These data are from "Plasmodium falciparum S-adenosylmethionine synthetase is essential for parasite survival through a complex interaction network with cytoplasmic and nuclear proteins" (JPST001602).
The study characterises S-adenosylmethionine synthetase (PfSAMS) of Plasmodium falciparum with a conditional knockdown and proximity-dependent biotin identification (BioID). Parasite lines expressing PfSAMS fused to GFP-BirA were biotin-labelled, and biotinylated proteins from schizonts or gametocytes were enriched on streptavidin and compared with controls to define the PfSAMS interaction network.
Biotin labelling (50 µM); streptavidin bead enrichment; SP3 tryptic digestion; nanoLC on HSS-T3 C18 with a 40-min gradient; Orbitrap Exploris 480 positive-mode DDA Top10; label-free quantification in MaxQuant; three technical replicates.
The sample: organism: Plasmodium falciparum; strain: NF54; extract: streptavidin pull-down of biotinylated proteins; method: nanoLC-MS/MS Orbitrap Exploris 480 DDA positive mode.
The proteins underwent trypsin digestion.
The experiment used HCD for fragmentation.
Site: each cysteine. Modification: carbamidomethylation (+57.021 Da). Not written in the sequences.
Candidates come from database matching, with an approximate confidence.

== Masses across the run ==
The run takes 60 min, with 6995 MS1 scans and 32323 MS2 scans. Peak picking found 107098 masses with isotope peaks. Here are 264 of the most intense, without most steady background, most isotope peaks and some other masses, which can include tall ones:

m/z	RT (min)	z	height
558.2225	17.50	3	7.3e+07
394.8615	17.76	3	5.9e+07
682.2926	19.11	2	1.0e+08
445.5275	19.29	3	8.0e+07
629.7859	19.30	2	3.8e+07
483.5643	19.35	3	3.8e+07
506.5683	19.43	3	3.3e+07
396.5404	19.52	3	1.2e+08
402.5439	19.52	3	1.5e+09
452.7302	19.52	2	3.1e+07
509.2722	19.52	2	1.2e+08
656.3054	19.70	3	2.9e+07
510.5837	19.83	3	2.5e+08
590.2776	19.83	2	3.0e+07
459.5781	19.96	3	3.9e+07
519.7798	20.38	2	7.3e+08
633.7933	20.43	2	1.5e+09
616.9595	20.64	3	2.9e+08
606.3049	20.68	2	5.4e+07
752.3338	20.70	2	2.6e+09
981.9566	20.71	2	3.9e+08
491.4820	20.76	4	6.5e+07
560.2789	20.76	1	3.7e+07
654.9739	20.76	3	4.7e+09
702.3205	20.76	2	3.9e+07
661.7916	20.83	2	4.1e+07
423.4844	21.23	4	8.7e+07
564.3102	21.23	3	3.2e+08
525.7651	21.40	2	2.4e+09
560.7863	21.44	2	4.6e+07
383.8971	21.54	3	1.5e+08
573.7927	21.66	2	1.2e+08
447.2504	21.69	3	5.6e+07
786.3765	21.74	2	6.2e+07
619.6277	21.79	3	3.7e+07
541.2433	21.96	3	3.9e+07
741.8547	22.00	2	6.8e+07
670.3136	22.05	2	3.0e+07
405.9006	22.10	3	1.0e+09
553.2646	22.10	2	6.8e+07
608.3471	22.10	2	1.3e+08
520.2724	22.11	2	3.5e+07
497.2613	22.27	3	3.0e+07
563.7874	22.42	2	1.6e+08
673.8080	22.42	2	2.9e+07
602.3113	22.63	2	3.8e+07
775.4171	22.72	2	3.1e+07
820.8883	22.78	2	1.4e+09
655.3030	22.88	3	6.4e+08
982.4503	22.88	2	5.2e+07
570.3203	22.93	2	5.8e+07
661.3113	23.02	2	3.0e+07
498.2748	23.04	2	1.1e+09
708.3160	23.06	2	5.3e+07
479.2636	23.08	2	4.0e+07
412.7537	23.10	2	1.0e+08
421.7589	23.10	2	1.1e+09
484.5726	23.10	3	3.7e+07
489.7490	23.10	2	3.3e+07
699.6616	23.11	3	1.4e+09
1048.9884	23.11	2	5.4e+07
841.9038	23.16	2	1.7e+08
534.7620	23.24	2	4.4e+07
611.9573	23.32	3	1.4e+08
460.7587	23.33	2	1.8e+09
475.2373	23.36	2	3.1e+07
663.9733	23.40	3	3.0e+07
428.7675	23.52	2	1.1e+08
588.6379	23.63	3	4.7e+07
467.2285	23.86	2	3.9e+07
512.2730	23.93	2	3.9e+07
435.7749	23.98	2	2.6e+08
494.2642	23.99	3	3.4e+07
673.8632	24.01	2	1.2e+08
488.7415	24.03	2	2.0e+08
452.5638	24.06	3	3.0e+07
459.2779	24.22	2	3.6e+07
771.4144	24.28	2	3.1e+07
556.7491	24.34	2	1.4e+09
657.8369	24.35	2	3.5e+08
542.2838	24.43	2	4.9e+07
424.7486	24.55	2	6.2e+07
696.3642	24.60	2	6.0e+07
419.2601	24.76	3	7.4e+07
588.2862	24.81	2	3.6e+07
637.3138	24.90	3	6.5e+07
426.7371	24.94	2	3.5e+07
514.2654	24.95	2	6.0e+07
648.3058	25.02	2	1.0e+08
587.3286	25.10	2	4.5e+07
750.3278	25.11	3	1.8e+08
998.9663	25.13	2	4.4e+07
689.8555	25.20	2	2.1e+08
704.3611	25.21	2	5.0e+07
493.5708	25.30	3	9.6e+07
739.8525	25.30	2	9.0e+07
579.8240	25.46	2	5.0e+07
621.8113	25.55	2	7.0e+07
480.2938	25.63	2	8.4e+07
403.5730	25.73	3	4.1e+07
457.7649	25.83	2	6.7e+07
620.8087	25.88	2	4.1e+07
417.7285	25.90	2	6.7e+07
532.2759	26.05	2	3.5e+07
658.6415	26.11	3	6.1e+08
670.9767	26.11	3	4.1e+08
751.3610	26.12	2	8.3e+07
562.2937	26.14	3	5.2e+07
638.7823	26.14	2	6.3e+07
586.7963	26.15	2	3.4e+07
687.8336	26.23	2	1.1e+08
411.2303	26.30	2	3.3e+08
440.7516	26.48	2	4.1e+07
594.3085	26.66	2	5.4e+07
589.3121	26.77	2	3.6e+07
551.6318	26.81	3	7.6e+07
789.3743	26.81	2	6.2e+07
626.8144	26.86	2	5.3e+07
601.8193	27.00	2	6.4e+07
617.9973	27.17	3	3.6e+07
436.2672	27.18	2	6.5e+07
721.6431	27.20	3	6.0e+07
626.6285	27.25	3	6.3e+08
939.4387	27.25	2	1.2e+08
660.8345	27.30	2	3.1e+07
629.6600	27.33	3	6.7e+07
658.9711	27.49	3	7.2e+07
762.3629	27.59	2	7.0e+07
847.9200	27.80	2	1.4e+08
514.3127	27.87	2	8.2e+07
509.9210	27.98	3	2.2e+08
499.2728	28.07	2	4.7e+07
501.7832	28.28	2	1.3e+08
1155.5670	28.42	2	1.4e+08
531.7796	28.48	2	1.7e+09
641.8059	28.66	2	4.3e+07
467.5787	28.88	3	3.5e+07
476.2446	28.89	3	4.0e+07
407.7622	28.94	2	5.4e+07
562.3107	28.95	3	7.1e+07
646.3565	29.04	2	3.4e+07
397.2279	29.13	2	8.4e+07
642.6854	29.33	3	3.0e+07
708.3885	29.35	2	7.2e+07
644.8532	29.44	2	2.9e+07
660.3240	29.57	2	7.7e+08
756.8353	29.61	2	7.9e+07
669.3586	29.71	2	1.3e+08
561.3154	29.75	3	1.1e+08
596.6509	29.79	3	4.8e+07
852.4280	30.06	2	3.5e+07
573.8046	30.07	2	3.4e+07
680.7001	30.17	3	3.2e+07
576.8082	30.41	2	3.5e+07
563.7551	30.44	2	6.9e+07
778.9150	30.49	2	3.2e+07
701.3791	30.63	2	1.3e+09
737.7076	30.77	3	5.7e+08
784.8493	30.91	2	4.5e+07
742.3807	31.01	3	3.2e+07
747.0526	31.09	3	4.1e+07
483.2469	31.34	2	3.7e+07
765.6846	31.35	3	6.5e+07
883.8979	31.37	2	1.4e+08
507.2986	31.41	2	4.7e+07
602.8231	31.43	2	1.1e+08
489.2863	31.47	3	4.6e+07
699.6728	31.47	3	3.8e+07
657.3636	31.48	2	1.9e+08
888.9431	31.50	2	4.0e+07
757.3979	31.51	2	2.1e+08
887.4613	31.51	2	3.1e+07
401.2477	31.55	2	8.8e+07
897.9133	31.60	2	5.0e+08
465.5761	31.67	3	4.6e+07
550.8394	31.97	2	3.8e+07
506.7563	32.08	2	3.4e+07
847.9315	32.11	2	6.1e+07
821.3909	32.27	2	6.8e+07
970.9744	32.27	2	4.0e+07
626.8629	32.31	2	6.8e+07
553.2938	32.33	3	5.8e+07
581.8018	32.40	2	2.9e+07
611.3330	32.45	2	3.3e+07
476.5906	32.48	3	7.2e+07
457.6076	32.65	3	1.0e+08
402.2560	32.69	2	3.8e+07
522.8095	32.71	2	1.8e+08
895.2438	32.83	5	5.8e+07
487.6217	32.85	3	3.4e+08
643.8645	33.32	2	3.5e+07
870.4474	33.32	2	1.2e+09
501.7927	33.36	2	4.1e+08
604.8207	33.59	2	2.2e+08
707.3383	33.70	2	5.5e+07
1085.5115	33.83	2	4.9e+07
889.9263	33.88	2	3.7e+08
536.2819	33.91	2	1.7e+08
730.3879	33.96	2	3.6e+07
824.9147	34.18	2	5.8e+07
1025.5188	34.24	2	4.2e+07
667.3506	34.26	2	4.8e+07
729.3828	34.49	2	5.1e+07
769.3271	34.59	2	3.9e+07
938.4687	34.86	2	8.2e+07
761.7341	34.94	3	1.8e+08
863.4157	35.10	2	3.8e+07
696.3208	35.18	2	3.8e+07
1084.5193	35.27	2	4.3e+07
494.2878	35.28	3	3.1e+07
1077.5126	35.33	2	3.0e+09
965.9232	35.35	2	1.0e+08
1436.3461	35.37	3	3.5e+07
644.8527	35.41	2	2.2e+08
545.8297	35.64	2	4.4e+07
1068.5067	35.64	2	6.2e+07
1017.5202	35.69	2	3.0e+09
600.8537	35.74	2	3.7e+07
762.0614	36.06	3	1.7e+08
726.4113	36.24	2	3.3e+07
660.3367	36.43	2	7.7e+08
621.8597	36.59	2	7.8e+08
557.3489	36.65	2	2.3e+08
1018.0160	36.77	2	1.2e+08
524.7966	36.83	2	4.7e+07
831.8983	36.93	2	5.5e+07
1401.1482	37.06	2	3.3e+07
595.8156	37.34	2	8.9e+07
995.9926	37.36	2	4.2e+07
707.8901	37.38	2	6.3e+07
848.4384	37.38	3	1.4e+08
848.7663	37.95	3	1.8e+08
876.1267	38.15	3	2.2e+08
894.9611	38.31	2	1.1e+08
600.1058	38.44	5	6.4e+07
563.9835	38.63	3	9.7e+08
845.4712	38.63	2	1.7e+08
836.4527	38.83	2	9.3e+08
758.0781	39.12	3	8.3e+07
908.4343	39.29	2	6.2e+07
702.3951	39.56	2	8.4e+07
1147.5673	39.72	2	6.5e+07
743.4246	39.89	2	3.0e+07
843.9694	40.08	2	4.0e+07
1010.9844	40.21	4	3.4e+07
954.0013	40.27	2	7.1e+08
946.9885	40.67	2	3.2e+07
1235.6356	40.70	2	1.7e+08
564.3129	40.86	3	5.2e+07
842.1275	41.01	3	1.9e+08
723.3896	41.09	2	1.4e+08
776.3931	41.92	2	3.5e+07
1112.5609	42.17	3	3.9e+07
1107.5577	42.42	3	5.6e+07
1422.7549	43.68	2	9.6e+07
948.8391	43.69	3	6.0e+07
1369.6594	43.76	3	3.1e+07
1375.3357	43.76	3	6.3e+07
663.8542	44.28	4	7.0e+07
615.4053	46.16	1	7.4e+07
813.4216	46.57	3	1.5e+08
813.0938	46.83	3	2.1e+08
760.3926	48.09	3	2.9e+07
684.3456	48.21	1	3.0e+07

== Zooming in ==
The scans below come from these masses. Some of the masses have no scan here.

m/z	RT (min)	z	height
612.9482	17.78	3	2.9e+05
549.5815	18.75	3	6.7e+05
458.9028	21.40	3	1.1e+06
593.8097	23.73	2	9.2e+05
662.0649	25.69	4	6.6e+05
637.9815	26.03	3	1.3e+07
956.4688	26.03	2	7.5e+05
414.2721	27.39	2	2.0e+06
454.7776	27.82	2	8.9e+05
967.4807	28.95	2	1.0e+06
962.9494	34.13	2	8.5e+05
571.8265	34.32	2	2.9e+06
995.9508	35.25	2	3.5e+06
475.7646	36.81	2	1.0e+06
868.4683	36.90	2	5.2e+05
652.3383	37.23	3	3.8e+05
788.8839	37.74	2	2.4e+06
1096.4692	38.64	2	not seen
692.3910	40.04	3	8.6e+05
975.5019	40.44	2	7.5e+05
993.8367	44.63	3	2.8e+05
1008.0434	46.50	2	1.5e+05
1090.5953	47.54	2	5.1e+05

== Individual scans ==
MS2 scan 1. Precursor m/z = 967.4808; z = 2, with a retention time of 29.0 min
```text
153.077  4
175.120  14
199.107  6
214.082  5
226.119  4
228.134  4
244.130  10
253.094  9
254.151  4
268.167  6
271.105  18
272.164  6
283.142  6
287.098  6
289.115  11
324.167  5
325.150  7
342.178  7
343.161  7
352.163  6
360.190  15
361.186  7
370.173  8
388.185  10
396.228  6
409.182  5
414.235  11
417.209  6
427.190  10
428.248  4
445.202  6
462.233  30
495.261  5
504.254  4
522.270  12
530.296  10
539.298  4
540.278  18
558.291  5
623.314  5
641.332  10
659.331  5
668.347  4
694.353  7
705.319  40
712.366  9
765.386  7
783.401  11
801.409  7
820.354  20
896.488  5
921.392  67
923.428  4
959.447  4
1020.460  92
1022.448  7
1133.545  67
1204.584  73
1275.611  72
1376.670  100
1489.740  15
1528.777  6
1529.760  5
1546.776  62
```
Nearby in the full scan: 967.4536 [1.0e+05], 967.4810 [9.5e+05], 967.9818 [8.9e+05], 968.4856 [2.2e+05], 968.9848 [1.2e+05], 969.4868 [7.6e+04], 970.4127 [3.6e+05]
Proposed peptide: GSSGVGLTAAIVTDQDTGER (0.99)
Assigned peaks:
* 175.120 = y(1)
* 361.186 = y(3)
* 462.233 = y(4)
* 705.319 = y(6)
* 820.354 = y(7)
* 921.392 = y(8)
* 1020.460 = y(9)
* 1133.545 = y(10)
* 1204.584 = y(11)
* 1275.611 = y(12)
* 1376.670 = y(13)
* 1489.740 = y(14)
* 1546.776 = y(15)
* 289.115 = b(4)
* 388.185 = b(5)
* 445.202 = b(6)
* 558.291 = b(7)
* 659.331 = b(8)
* 801.409 = b(10)
* 1528.777 = y(15)-H2O
* 1529.760 = y(15)-NH3
* 765.386 = y(15)-NH3++
* 214.082 = b(3)-H2O
* 271.105 = b(4)-H2O
* 370.173 = b(5)-H2O
* 427.190 = b(6)-H2O
* 540.278 = b(7)-H2O
* 641.332 = b(8)-H2O
* 712.366 = b(9)-H2O
* 783.401 = b(10)-H2O
* 896.488 = b(11)-H2O
* 360.190 = a(5)
* 417.209 = a(6)
* 530.296 = a(7)
* 226.119 = int. SGV-H2O
* 244.130 = int. SGV
* 254.151 = int. GLT-H2O
* 272.164 = int. GLT

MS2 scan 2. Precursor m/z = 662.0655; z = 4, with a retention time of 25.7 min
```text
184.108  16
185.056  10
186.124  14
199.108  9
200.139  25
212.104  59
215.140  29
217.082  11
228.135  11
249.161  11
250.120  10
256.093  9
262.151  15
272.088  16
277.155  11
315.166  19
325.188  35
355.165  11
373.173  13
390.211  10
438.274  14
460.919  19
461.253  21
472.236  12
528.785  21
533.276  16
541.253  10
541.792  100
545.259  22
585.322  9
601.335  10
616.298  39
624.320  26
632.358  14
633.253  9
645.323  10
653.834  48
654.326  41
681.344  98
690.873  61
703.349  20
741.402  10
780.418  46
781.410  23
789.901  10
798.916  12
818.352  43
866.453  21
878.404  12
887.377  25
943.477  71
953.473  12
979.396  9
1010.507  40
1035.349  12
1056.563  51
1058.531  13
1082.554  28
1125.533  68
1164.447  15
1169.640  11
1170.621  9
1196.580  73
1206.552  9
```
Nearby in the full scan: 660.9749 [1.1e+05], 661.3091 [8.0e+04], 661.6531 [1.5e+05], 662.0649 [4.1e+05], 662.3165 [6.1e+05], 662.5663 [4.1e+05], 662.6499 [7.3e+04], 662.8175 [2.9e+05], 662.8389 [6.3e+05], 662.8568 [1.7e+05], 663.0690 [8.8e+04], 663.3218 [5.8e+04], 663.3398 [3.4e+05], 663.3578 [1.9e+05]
Proposed peptide: KDETAASDCADTPNILYVGPHQSR (0.99)
Assigned peaks:
* 262.151 = y(2)
* 390.211 = y(3)
* 624.320 = y(5)
* 681.344 = y(6)
* 780.418 = y(7)
* 943.477 = y(8)
* 472.236 = y(8)++
* 315.166 = y(8)+++
* 1056.563 = y(9)
* 528.785 = y(9)++
* 1169.640 = y(10)
* 585.322 = y(10)++
* 690.873 = y(12)++
* 460.919 = y(12)+++
* 741.402 = y(13)++
* 798.916 = y(14)++
* 373.173 = b(3)
* 545.259 = b(5)
* 616.298 = b(6)
* 818.352 = b(8)
* 1164.447 = b(11)
* 633.253 = b(12)++
* 789.901 = y(14)-H2O++
* 355.165 = b(3)-H2O
* 184.108 = int. PN-CO
* 199.108 = int. TP
* 212.104 = int. PN
* 217.082 = int. DT
* 228.135 = int. NI
* 249.161 = int. LY-CO
* 277.155 = int. LY
* 325.188 = int. PNI
* 438.274 = int. PNIL
* 601.335 = int. PNILY
* 461.253 = y(12)+++ iso1
Probable second peptide in the scan: KADGSYAAWLSR/2 at m/z 662.84, with b(2) 200.139, y(5) 632.358, y(7) 866.453, y(9) 1010.507, y(10) 1125.533, y(11) 1196.580

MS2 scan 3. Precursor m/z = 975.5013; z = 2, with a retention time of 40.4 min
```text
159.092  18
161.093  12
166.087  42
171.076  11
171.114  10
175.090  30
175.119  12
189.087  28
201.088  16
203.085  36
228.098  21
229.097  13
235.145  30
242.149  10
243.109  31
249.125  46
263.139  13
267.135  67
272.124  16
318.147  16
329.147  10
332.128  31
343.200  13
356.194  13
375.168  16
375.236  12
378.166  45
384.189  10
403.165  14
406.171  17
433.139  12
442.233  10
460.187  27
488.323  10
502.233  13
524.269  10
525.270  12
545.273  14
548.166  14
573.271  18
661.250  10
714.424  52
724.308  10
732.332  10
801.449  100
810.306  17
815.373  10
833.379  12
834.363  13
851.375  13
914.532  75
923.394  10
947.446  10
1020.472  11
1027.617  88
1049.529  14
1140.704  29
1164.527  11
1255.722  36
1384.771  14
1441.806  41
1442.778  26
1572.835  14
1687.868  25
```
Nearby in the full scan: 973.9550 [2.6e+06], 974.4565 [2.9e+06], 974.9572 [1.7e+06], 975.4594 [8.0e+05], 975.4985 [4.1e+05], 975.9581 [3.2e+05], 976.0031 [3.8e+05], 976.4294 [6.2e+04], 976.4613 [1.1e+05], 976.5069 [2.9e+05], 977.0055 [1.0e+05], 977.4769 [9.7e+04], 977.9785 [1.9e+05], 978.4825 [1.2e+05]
Proposed peptide: YVDMGEDILLSPEISIR (0.99)
Assigned peaks:
* 175.119 = y(1)
* 375.236 = y(3)
* 488.323 = y(4)
* 714.424 = y(6)
* 801.449 = y(7)
* 914.532 = y(8)
* 1027.617 = y(9)
* 1140.704 = y(10)
* 1255.722 = y(11)
* 1384.771 = y(12)
* 1441.806 = y(13)
* 1572.835 = y(14)
* 1687.868 = y(15)
* 263.139 = b(2)
* 378.166 = b(3)
* 810.306 = b(7)
* 923.394 = b(8)
* 235.145 = a(2)
* 403.165 = int. VDMG
* 433.139 = int. DMGE

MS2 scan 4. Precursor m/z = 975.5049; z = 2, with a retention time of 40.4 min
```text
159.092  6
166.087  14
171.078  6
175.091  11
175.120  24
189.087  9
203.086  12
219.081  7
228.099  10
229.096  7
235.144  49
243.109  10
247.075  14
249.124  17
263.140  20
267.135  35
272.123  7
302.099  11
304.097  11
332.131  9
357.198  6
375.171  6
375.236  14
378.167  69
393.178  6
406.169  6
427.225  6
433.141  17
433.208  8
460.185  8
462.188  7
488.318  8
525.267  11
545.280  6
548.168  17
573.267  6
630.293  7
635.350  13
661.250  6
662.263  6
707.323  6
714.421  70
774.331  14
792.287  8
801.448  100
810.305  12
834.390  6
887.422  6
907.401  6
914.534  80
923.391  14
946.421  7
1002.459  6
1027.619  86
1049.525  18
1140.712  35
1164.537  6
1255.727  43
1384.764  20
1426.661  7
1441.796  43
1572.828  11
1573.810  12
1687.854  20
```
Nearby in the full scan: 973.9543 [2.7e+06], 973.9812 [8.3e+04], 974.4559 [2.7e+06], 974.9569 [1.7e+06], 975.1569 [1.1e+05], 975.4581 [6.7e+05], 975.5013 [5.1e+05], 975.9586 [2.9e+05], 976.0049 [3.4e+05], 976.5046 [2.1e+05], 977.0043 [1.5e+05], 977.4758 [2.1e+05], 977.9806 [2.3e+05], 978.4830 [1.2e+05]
The same precursor as scan 3 and at about the same time. Recurring here: that scan's y(8), y(9), y(10), y(11), y(12), y(13), y(14) and y(15).
Proposed peptide: YVDMGEDILLSPEISIR (0.99)
Assigned peaks:
* 175.120 = y(1)
* 375.236 = y(3)
* 488.318 = y(4)
* 714.421 = y(6)
* 801.448 = y(7)
* 914.534 = y(8)
* 1027.619 = y(9)
* 1140.712 = y(10)
* 1255.727 = y(11)
* 1384.764 = y(12)
* 1441.796 = y(13)
* 1572.828 = y(14)
* 1687.854 = y(15)
* 263.140 = b(2)
* 378.167 = b(3)
* 810.305 = b(7)
* 923.391 = b(8)
* 792.287 = b(7)-H2O
* 235.144 = a(2)
* 219.081 = int. DM-CO
* 247.075 = int. DM
* 302.099 = int. GED
* 304.097 = int. DMG
* 433.141 = int. DMGE

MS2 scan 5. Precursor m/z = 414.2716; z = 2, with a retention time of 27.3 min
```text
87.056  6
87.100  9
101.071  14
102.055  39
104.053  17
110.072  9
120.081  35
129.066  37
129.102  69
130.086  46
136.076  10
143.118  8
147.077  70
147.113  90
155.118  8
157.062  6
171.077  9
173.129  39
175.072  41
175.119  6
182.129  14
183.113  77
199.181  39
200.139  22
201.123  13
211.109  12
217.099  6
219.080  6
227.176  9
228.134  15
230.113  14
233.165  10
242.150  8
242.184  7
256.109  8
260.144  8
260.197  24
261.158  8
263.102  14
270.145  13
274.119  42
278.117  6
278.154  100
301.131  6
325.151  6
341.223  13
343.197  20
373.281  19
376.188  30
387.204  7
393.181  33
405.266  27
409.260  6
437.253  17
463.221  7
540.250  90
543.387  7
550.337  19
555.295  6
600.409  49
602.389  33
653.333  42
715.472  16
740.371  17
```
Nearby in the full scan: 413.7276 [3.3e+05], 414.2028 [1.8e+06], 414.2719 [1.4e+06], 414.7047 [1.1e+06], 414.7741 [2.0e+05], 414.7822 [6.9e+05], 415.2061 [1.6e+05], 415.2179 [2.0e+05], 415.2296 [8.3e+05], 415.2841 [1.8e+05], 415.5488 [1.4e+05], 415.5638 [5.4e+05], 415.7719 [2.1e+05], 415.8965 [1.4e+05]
Proposed peptide: QVGGLLLK (0.99)
Assigned peaks:
* 147.113 = y(1)
* 260.197 = y(2)
* 373.281 = y(3)
* 543.387 = y(5)
* 600.409 = y(6)
* 228.134 = b(2)
* 129.102 = y(1)-H2O
* 130.086 = y(1)-NH3
* 242.184 = y(2)-H2O
* 211.109 = b(2)-NH3
* 325.151 = b(4)-NH3
* 437.253 = b(5)-H2O
* 550.337 = b(6)-H2O
* 101.071 = a(1)
* 200.139 = a(2)
* 405.266 = p-H2O++
Probable second peptide in the scan: SSIFDMK/2 at m/z 414.20, with b(2) 175.072, y(2) 278.154, y(3) 393.181, y(4) 540.250, y(5) 653.333, y(6) 740.371

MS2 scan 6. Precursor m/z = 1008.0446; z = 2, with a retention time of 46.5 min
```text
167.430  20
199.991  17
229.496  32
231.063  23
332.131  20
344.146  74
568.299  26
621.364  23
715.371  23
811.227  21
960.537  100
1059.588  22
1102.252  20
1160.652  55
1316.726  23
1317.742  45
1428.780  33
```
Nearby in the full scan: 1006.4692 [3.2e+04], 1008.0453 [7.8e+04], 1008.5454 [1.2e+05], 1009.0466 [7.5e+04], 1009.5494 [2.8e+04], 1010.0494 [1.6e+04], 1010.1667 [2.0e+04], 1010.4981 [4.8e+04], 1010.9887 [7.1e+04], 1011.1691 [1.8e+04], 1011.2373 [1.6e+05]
Proposed peptide: DDILNQGVTVPEILDFVK (0.90)
Assigned peaks:
* 621.364 = y(5)
* 960.537 = y(8)
* 1059.588 = y(9)
* 1160.652 = y(10)
* 1316.726 = y(12)
* 231.063 = b(2)
* 344.146 = b(3)
* 568.299 = int. PEILD

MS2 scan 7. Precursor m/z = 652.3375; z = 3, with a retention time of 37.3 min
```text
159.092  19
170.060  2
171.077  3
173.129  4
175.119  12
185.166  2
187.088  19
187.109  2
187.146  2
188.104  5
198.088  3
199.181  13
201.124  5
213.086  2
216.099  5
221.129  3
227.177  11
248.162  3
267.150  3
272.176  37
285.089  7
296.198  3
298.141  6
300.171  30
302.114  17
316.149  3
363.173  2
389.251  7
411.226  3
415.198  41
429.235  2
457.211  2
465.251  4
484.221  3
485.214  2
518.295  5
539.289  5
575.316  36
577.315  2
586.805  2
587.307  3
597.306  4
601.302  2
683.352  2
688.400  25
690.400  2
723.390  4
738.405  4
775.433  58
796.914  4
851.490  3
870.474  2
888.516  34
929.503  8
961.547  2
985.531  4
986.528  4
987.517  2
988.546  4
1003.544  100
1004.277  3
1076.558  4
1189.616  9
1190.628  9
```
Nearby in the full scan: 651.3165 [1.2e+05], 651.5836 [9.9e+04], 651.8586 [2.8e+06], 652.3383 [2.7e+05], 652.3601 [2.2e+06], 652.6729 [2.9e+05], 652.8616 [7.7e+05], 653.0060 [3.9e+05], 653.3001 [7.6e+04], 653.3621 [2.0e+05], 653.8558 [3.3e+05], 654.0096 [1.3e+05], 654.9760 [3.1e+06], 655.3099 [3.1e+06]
Proposed peptide: NTFFGSAEIHIYSEIVK (0.90)
Assigned peaks:
* 738.405 = y(6)
* 851.490 = y(7)
* 988.546 = y(8)
* 723.390 = y(13)++
* 796.914 = y(14)++
* 216.099 = b(2)
* 363.173 = b(3)
* 198.088 = b(2)-H2O
* 188.104 = a(2)
Probable second peptide in the scan: LWDLSLGETIR/2 at m/z 651.86, with y(1) 175.119, b(2) 300.171, y(3) 389.251, b(3) 415.198, y(4) 518.295, y(5) 575.316, y(6) 688.400, y(7) 775.433, y(8) 888.516, y(9) 1003.544

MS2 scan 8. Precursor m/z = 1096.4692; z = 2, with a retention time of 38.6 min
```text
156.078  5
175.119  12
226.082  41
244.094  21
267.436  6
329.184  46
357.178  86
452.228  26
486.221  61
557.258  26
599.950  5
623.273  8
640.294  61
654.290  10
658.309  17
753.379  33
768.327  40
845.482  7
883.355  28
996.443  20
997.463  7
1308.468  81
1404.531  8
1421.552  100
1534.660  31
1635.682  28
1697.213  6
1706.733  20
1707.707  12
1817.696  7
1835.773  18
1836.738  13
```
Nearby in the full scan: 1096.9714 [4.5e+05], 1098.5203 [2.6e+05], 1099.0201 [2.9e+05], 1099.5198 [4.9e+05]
Proposed peptide: no peptide assigned

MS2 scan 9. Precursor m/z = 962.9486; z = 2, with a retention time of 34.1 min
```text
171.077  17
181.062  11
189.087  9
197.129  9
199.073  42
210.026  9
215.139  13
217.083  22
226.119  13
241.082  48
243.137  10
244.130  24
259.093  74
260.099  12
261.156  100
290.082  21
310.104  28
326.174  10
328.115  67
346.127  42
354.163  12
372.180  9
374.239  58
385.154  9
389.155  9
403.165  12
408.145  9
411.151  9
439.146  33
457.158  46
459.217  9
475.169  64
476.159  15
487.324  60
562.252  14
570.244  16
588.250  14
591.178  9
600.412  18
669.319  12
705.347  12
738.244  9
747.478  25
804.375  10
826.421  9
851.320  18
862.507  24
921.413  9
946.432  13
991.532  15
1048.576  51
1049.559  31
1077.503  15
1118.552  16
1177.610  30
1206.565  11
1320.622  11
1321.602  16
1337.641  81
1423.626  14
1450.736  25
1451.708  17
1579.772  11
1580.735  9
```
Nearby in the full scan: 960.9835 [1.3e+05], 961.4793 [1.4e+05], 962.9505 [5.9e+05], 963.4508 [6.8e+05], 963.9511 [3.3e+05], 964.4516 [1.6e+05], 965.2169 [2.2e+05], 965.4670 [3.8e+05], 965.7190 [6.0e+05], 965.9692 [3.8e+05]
Proposed peptide: ESEEICEGEDFLLINK (0.99)
Assigned peaks:
* 261.156 = y(2)
* 374.239 = y(3)
* 487.324 = y(4)
* 600.412 = y(5)
* 747.478 = y(6)
* 862.507 = y(7)
* 991.532 = y(8)
* 1048.576 = y(9)
* 1177.610 = y(10)
* 1337.641 = y(11)
* 669.319 = y(11)++
* 1450.736 = y(12)
* 1579.772 = y(13)
* 217.083 = b(2)
* 346.127 = b(3)
* 475.169 = b(4)
* 588.250 = b(5)
* 244.130 = y(2)-NH3
* 1320.622 = y(11)-NH3
* 199.073 = b(2)-H2O
* 328.115 = b(3)-H2O
* 457.158 = b(4)-H2O
* 570.244 = b(5)-H2O
* 189.087 = a(2)
* 215.139 = int. EI-CO
* 241.082 = int. EE-H2O
* 243.137 = int. EI
* 259.093 = int. EE
* 290.082 = int. CE
* 372.180 = int. EEI
* 385.154 = int. EIC-H2O
* 403.165 = int. EIC

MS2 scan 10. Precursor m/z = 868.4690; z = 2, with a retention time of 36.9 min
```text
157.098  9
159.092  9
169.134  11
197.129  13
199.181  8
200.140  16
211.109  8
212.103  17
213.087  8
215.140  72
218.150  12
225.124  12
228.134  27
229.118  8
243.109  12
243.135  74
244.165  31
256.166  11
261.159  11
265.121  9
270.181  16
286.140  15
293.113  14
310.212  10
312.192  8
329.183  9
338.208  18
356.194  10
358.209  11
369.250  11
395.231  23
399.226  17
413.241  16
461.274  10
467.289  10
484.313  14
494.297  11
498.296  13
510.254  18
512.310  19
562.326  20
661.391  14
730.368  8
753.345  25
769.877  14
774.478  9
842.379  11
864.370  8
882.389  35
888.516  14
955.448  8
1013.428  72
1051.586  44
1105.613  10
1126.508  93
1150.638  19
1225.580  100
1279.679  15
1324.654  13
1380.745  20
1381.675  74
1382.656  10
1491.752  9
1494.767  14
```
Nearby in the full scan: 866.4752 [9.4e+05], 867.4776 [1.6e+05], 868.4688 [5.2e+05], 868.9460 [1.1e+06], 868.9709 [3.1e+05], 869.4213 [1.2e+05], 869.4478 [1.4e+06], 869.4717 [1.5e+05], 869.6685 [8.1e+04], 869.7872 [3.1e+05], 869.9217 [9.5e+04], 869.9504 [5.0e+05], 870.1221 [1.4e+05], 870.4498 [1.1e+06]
Proposed peptide: INQTEVYNLVTNSLK (0.99)
Assigned peaks:
* 461.274 = y(4)
* 562.326 = y(5)
* 661.391 = y(6)
* 774.478 = y(7)
* 888.516 = y(8)
* 1051.586 = y(9)
* 1150.638 = y(10)
* 1279.679 = y(11)
* 1380.745 = y(12)
* 228.134 = b(2)
* 356.194 = b(3)
* 1491.752 = y(13)-NH3
* 211.109 = b(2)-NH3
* 200.140 = a(2)
Probable second peptide in the scan: ELIGVVIMENEYEAK/2 at m/z 868.95, with y(2) 218.150, b(2) 243.135, b(4) 413.241, y(4) 510.254, b(5) 512.310, y(6) 753.345, y(7) 882.389, y(8) 1013.428, y(9) 1126.508, y(10) 1225.580, y(11) 1324.654, y(12) 1381.675, y(13) 1494.767

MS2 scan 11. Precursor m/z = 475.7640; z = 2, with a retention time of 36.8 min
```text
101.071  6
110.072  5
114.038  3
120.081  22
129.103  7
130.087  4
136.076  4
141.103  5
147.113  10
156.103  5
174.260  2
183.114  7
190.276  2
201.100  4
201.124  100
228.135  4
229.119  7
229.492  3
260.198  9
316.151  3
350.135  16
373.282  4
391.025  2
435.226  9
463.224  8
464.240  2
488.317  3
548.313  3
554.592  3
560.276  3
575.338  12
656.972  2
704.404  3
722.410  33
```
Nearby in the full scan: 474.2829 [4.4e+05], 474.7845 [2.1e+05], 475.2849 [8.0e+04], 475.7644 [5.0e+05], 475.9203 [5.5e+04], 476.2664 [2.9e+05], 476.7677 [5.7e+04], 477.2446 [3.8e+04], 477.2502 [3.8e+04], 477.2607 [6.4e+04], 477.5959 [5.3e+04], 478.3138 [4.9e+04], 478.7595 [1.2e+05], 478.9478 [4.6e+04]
Proposed peptide: DIFSDIIK (0.99)
Assigned peaks:
* 147.113 = y(1)
* 260.198 = y(2)
* 373.282 = y(3)
* 575.338 = y(5)
* 722.410 = y(6)
* 229.119 = b(2)
* 463.224 = b(4)
* 129.103 = y(1)-H2O
* 130.087 = y(1)-NH3
* 704.404 = y(6)-H2O
* 201.124 = a(2)
* 435.226 = a(4)
* 316.151 = int. SDI
* 350.135 = int. FSD
* 120.081 = imm(F)

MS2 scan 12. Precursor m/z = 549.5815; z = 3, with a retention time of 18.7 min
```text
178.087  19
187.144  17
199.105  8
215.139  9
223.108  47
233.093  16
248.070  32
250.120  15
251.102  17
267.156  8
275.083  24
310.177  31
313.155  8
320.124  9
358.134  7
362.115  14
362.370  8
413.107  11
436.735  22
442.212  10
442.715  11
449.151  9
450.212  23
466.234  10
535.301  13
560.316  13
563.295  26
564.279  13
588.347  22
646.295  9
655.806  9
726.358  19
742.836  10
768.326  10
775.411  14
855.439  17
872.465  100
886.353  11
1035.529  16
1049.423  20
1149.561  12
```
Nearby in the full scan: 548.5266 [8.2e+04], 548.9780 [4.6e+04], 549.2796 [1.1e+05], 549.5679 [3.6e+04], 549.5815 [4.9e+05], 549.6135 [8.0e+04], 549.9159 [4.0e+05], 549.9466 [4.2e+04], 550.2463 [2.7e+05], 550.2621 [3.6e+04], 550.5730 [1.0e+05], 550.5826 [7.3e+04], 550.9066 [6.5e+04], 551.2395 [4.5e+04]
Proposed peptide: YSSCNYPTNHIYK (0.99)
Assigned peaks:
* 310.177 = y(2)
* 560.316 = y(4)
* 775.411 = y(6)
* 872.465 = y(7)
* 436.735 = y(7)++
* 1035.529 = y(8)
* 1149.561 = y(9)
* 251.102 = b(2)
* 855.439 = y(7)-NH3
* 646.295 = y(10)-H2O++
* 233.093 = b(2)-H2O
* 320.124 = b(3)-H2O
* 223.108 = a(2)
* 248.070 = int. SC
* 275.083 = int. CN
* 362.115 = int. SCN
* 450.212 = int. PTNH
* 563.295 = int. PTNHI
* 726.358 = int. PTNHIY

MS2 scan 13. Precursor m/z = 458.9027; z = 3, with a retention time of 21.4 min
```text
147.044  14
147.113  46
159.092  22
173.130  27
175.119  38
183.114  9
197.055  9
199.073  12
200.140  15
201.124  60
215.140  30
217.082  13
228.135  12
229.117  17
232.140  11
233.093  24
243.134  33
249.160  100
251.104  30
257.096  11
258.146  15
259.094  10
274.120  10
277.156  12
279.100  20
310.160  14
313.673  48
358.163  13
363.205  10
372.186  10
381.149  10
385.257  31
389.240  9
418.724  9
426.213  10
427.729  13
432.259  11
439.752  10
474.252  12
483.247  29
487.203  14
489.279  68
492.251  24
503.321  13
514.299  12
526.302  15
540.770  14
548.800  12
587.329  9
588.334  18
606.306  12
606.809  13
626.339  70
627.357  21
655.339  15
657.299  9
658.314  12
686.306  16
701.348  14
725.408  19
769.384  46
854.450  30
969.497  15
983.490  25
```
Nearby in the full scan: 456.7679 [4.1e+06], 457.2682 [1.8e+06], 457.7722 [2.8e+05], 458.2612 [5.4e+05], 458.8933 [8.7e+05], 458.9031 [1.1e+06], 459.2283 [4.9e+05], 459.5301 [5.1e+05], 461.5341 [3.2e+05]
Proposed peptide: YIESINEHLEK (0.99)
Assigned peaks:
* 147.113 = y(1)
* 389.240 = y(3)
* 526.302 = y(4)
* 655.339 = y(5)
* 769.384 = y(6)
* 969.497 = y(8)
* 277.156 = b(2)
* 606.306 = b(5)
* 258.146 = y(2)-H2O
* 540.770 = y(9)-H2O++
* 249.160 = a(2)

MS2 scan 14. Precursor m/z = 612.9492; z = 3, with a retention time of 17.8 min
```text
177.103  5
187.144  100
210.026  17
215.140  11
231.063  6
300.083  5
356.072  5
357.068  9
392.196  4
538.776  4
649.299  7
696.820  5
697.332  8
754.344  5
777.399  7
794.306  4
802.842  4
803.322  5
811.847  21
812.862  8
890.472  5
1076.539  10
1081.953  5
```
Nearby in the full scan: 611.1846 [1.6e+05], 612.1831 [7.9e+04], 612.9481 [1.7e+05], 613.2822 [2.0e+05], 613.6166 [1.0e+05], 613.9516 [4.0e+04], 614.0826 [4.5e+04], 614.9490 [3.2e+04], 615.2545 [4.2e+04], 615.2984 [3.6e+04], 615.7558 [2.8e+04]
Proposed peptide: TLDDSNDGELKEQNMK (0.99)
Assigned peaks:
* 392.196 = y(3)
* 649.299 = y(5)
* 777.399 = y(6)
* 890.472 = y(7)
* 1076.539 = y(9)
* 538.776 = y(9)++
* 696.820 = y(12)++
* 754.344 = y(13)++
* 811.847 = y(14)++
* 215.140 = b(2)
* 802.842 = y(14)-H2O++
* 187.144 = a(2)
* 231.063 = int. DD

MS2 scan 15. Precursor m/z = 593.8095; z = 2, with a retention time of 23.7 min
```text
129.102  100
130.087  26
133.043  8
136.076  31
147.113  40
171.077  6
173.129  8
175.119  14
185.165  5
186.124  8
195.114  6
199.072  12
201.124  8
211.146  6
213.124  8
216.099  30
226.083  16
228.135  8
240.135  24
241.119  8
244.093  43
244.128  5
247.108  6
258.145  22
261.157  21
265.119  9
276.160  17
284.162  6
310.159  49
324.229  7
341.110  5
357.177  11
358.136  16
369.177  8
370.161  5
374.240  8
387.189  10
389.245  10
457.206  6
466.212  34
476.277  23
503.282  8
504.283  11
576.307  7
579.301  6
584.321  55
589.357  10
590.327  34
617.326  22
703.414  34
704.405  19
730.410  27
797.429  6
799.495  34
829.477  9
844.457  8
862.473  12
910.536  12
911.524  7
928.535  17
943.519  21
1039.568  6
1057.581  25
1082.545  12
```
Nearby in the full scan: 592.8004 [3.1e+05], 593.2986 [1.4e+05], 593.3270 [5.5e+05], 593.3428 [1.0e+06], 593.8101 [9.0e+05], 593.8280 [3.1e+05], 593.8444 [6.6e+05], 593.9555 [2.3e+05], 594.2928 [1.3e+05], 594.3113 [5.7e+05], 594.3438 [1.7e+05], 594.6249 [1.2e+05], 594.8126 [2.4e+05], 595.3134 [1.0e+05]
Proposed peptide: NENVLNEINK (0.99)
Assigned peaks:
* 147.113 = y(1)
* 261.157 = y(2)
* 374.240 = y(3)
* 503.282 = y(4)
* 617.326 = y(5)
* 730.410 = y(6)
* 829.477 = y(7)
* 943.519 = y(8)
* 244.093 = b(2)
* 358.136 = b(3)
* 457.206 = b(4)
* 129.102 = y(1)-H2O
* 130.087 = y(1)-NH3
* 244.128 = y(2)-NH3
* 226.083 = b(2)-H2O
* 341.110 = b(3)-NH3
* 216.099 = a(2)
* 357.177 = int. LNE
Probable second peptide in the scan: KEEPILSIEK/2 at m/z 593.34, with b(2) 258.145, b(3) 387.189, y(5) 589.357, y(7) 799.495, y(8) 928.535, b(9) 1039.568, y(9) 1057.581

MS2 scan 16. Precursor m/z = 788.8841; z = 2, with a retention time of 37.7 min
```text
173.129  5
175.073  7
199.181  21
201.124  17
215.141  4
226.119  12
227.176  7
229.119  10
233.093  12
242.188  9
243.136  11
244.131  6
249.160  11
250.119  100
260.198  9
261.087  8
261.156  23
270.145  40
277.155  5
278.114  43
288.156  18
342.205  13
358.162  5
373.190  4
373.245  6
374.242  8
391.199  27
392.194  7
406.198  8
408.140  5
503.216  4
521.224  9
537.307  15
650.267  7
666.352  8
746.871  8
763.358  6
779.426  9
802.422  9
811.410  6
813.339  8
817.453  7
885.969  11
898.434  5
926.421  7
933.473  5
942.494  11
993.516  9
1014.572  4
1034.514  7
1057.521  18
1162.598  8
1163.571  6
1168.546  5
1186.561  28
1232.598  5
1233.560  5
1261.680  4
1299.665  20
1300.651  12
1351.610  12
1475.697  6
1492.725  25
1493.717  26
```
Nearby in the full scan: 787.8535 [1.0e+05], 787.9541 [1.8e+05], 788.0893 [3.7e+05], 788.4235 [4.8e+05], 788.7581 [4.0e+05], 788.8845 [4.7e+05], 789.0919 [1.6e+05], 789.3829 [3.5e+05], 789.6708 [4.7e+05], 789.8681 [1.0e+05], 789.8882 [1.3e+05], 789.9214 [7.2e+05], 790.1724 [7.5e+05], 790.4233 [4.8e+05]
Proposed peptide: NYLEDYLEYINK (0.99)
Assigned peaks:
* 261.156 = y(2)
* 374.242 = y(3)
* 537.307 = y(4)
* 666.352 = y(5)
* 779.426 = y(6)
* 942.494 = y(7)
* 1057.521 = y(8)
* 1186.561 = y(9)
* 1299.665 = y(10)
* 278.114 = b(2)
* 391.199 = b(3)
* 244.131 = y(2)-NH3
* 1168.546 = y(9)-H2O
* 261.087 = b(2)-NH3
* 373.190 = b(3)-H2O
* 503.216 = b(4)-NH3
* 250.119 = a(2)
* 215.141 = int. LE-CO
* 243.136 = int. LE
* 249.160 = int. YL-CO
* 277.155 = int. YL
* 358.162 = int. LED
* 406.198 = int. YLE
* 408.140 = int. EDY
* 521.224 = int. YLED

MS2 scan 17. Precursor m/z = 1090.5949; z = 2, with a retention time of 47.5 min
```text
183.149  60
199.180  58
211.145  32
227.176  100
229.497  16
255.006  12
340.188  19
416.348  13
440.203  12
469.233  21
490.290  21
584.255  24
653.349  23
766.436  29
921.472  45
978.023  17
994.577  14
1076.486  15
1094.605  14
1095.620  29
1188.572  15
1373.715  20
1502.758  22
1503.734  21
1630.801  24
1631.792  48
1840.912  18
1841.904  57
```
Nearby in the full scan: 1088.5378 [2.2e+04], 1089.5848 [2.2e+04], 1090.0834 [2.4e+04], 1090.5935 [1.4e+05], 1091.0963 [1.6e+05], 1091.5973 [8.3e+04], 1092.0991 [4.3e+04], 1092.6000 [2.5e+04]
Proposed peptide: LIIPIEEDYTQVLYEITK (0.90)
Assigned peaks:
* 490.290 = y(4)
* 653.349 = y(5)
* 766.436 = y(6)
* 1094.605 = y(9)
* 1630.801 = y(13)
* 1840.912 = y(15)
* 227.176 = b(2)
* 199.180 = a(2)
* 340.188 = int. PIE
* 469.233 = int. PIEE
* 584.255 = int. PIEED

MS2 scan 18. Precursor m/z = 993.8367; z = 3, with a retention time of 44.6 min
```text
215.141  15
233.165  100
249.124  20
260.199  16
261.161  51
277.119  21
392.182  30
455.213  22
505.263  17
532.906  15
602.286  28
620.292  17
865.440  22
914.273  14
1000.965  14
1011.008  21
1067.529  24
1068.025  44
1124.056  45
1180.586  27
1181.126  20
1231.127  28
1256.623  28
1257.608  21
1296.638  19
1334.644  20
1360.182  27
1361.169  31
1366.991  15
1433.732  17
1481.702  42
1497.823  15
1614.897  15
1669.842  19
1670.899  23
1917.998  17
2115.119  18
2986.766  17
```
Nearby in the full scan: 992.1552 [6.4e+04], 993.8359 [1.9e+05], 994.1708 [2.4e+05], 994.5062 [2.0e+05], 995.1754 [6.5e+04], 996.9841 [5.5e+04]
Proposed peptide: IFEETLIDTFTGDKLDYLNFDQTIK (0.90)
Assigned peaks:
* 260.199 = y(2)
* 865.440 = y(7)
* 1256.623 = y(10)
* 1497.823 = y(12)
* 1669.842 = y(14)
* 1067.529 = y(18)++
* 1124.056 = y(19)++
* 1180.586 = y(20)++
* 1231.127 = y(21)++
* 1360.182 = y(23)++
* 1433.732 = y(24)++
* 261.161 = b(2)
* 620.292 = b(5)
* 602.286 = b(5)-H2O
* 233.165 = a(2)
* 215.141 = int. TL
* 249.124 = int. TF
* 277.119 = int. FE
* 392.182 = int. LDY
* 1068.025 = y(18)++ iso1

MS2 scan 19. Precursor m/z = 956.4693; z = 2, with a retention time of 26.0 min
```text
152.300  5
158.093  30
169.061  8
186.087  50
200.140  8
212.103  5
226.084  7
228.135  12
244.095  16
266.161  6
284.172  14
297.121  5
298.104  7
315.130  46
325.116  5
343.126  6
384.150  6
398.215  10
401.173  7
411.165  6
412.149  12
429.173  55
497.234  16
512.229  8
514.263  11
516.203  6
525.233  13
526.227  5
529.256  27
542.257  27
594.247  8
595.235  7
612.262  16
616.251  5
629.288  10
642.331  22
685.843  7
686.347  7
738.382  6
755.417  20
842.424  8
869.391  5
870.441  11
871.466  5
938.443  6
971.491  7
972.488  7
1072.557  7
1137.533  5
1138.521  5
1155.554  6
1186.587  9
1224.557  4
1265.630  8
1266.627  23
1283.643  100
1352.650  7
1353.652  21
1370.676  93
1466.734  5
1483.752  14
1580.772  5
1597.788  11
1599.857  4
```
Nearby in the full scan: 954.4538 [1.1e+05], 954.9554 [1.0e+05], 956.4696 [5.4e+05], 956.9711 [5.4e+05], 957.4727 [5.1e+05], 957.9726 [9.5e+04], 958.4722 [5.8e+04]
Proposed peptide: NAENISPNTTDLIMNHK (0.99)
Assigned peaks:
* 284.172 = y(2)
* 398.215 = y(3)
* 529.256 = y(4)
* 755.417 = y(6)
* 870.441 = y(7)
* 971.491 = y(8)
* 1186.587 = y(10)
* 1283.643 = y(11)
* 1370.676 = y(12)
* 685.843 = y(12)++
* 1483.752 = y(13)
* 1597.788 = y(14)
* 186.087 = b(2)
* 315.130 = b(3)
* 429.173 = b(4)
* 542.257 = b(5)
* 629.288 = b(6)
* 266.161 = y(2)-H2O
* 512.229 = y(4)-NH3
* 1265.630 = y(11)-H2O
* 1266.627 = y(11)-NH3
* 1352.650 = y(12)-H2O
* 1353.652 = y(12)-NH3
* 1466.734 = y(13)-NH3
* 1580.772 = y(14)-NH3
* 169.061 = b(2)-NH3
* 297.121 = b(3)-H2O
* 298.104 = b(3)-NH3
* 411.165 = b(4)-H2O
* 412.149 = b(4)-NH3
* 525.233 = b(5)-NH3
* 612.262 = b(6)-NH3
* 158.093 = a(2)
* 514.263 = a(5)
* 200.140 = int. NI-CO
* 212.103 = int. PN
* 228.135 = int. NI
* 686.347 = y(12)++ iso1
* 972.488 = y(8) iso1

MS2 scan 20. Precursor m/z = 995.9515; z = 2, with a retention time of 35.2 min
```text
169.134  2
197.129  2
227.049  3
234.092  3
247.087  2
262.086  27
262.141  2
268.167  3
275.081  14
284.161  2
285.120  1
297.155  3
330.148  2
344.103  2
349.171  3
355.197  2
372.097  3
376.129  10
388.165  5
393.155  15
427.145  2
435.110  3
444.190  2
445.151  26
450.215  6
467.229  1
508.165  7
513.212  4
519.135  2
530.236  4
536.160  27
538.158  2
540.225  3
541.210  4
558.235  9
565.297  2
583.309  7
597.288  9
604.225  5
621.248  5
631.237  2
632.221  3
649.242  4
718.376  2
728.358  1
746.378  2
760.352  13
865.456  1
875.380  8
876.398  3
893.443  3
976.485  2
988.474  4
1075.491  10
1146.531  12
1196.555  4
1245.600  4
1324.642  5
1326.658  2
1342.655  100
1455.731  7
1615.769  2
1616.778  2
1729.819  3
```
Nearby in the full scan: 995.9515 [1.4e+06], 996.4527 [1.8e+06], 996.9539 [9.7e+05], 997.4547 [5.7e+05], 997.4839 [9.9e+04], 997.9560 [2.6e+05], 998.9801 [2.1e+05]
Proposed peptide: TCNCIPVASLDYFTSDK (0.99)
Assigned peaks:
* 262.141 = y(2)
* 349.171 = y(3)
* 450.215 = y(4)
* 597.288 = y(5)
* 760.352 = y(6)
* 875.380 = y(7)
* 988.474 = y(8)
* 1075.491 = y(9)
* 1146.531 = y(10)
* 1245.600 = y(11)
* 1342.655 = y(12)
* 1455.731 = y(13)
* 1615.769 = y(14)
* 1729.819 = y(15)
* 262.086 = b(2)
* 376.129 = b(3)
* 536.160 = b(4)
* 649.242 = b(5)
* 1324.642 = y(12)-H2O
* 519.135 = b(4)-NH3
* 631.237 = b(5)-H2O
* 632.221 = b(5)-NH3
* 234.092 = a(2)
* 508.165 = a(4)
* 621.248 = a(5)
* 169.134 = int. PV-CO
* 197.129 = int. PV
* 247.087 = int. CN-CO
* 268.167 = int. PVA
* 275.081 = int. CN
* 355.197 = int. PVAS
* 388.165 = int. NCI
* 435.110 = int. CNC
* 583.309 = int. PVASLD
* 1616.778 = y(14) iso1

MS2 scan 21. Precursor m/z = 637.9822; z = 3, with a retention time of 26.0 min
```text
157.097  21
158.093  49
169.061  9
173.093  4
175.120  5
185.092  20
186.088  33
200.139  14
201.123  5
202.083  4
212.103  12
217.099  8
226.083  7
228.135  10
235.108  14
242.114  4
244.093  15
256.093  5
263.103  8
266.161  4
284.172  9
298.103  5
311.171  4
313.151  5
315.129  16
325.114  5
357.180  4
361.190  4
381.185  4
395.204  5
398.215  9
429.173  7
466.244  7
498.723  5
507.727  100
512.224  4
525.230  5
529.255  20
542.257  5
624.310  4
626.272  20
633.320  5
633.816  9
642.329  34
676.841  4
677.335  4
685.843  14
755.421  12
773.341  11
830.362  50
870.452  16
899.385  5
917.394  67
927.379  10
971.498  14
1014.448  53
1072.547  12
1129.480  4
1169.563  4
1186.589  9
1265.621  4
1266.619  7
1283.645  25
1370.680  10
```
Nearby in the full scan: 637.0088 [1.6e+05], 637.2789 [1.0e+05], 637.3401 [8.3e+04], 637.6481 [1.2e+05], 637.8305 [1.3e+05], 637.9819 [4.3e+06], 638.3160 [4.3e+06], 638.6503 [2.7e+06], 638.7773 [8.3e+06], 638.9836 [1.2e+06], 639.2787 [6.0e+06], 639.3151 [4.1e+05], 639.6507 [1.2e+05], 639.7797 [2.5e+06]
The same neutral mass as scan 19, in a different charge state and at about the same time. Recurring here: that scan's y(4), y(6), y(7), y(8), y(10), y(11), y(12) and y(12)++.
Proposed peptide: NAENISPNTTDLIMNHK (0.99)
Assigned peaks:
* 284.172 = y(2)
* 398.215 = y(3)
* 529.255 = y(4)
* 755.421 = y(6)
* 870.452 = y(7)
* 971.498 = y(8)
* 1072.547 = y(9)
* 1186.589 = y(10)
* 1283.645 = y(11)
* 1370.680 = y(12)
* 685.843 = y(12)++
* 186.088 = b(2)
* 315.129 = b(3)
* 429.173 = b(4)
* 542.257 = b(5)
* 266.161 = y(2)-H2O
* 381.185 = y(3)-NH3
* 512.224 = y(4)-NH3
* 1169.563 = y(10)-NH3
* 1265.621 = y(11)-H2O
* 1266.619 = y(11)-NH3
* 633.320 = y(11)-H2O++
* 633.816 = y(11)-NH3++
* 676.841 = y(12)-H2O++
* 169.061 = b(2)-NH3
* 298.103 = b(3)-NH3
* 525.230 = b(5)-NH3
* 158.093 = a(2)
* 157.097 = int. SP-CO
* 185.092 = int. SP
* 200.139 = int. NI-CO
* 201.123 = int. IS
* 212.103 = int. PN
* 226.083 = int. EN-H2O
* 228.135 = int. NI
* 244.093 = int. EN
* 313.151 = int. PNT
* 357.180 = int. ENI
Probable second peptide in the scan: FDPSGFCAGYR/2 at m/z 638.78, with y(1) 175.120, b(2) 263.103, y(3) 395.204, y(4) 466.244, y(5) 626.272, y(6) 773.341, y(7) 830.362, y(8) 917.394, y(9) 1014.448, y(10) 1129.480

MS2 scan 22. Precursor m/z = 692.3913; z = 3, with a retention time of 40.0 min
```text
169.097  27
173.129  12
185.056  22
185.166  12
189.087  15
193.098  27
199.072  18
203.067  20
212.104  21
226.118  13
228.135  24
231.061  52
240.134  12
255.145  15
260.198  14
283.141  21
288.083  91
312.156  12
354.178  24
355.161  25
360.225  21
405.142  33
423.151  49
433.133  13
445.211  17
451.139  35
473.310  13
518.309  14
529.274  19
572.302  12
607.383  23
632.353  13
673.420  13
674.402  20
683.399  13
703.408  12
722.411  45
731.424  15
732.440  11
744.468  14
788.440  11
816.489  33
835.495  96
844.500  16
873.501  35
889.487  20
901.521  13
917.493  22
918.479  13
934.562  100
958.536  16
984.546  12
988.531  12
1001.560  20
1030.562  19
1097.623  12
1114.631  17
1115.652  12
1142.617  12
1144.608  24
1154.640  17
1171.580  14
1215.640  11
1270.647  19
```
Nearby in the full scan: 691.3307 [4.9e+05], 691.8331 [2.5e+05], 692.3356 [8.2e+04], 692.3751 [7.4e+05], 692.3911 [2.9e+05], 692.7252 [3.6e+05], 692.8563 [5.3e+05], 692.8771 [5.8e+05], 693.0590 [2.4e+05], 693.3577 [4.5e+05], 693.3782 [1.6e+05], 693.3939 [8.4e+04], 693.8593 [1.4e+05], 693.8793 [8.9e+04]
Proposed peptide: ESINPAVHLLQEASLINVK (0.99)
Assigned peaks:
* 360.225 = y(3)
* 473.310 = y(4)
* 673.420 = y(6)
* 744.468 = y(7)
* 873.501 = y(8)
* 1001.560 = y(9)
* 1114.631 = y(10)
* 732.440 = y(13)++
* 816.489 = y(15)++
* 984.546 = y(9)-NH3
* 1097.623 = y(10)-NH3
* 199.072 = b(2)-H2O
* 312.156 = b(3)-H2O
* 189.087 = a(2)
Probable second peptide in the scan: DDGYVIDFSILK/2 at m/z 692.86, with b(2) 231.061, y(2) 260.198, b(3) 288.083, y(5) 607.383, y(6) 722.411, y(7) 835.495, y(8) 934.562

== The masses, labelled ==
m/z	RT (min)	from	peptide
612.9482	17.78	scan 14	TLDDSNDGELKEQNMK
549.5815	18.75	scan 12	YSSCNYPTNHIYK
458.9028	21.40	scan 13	YIESINEHLEK
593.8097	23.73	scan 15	NENVLNEINK
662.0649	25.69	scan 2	KDETAASDCADTPNILYVGPHQSR
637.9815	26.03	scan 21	NAENISPNTTDLIMNHK
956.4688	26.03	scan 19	NAENISPNTTDLIMNHK
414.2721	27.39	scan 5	QVGGLLLK
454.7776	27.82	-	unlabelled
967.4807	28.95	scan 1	GSSGVGLTAAIVTDQDTGER
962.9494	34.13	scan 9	ESEEICEGEDFLLINK
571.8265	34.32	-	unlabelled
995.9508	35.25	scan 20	TCNCIPVASLDYFTSDK
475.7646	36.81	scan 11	DIFSDIIK
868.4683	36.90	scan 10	INQTEVYNLVTNSLK
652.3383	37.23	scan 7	NTFFGSAEIHIYSEIVK
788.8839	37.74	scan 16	NYLEDYLEYINK
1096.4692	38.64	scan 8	unlabelled
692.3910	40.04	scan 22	ESINPAVHLLQEASLINVK
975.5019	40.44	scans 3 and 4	YVDMGEDILLSPEISIR
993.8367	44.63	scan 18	IFEETLIDTFTGDKLDYLNFDQTIK
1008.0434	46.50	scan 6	DDILNQGVTVPEILDFVK
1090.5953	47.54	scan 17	LIIPIEEDYTQVLYEITK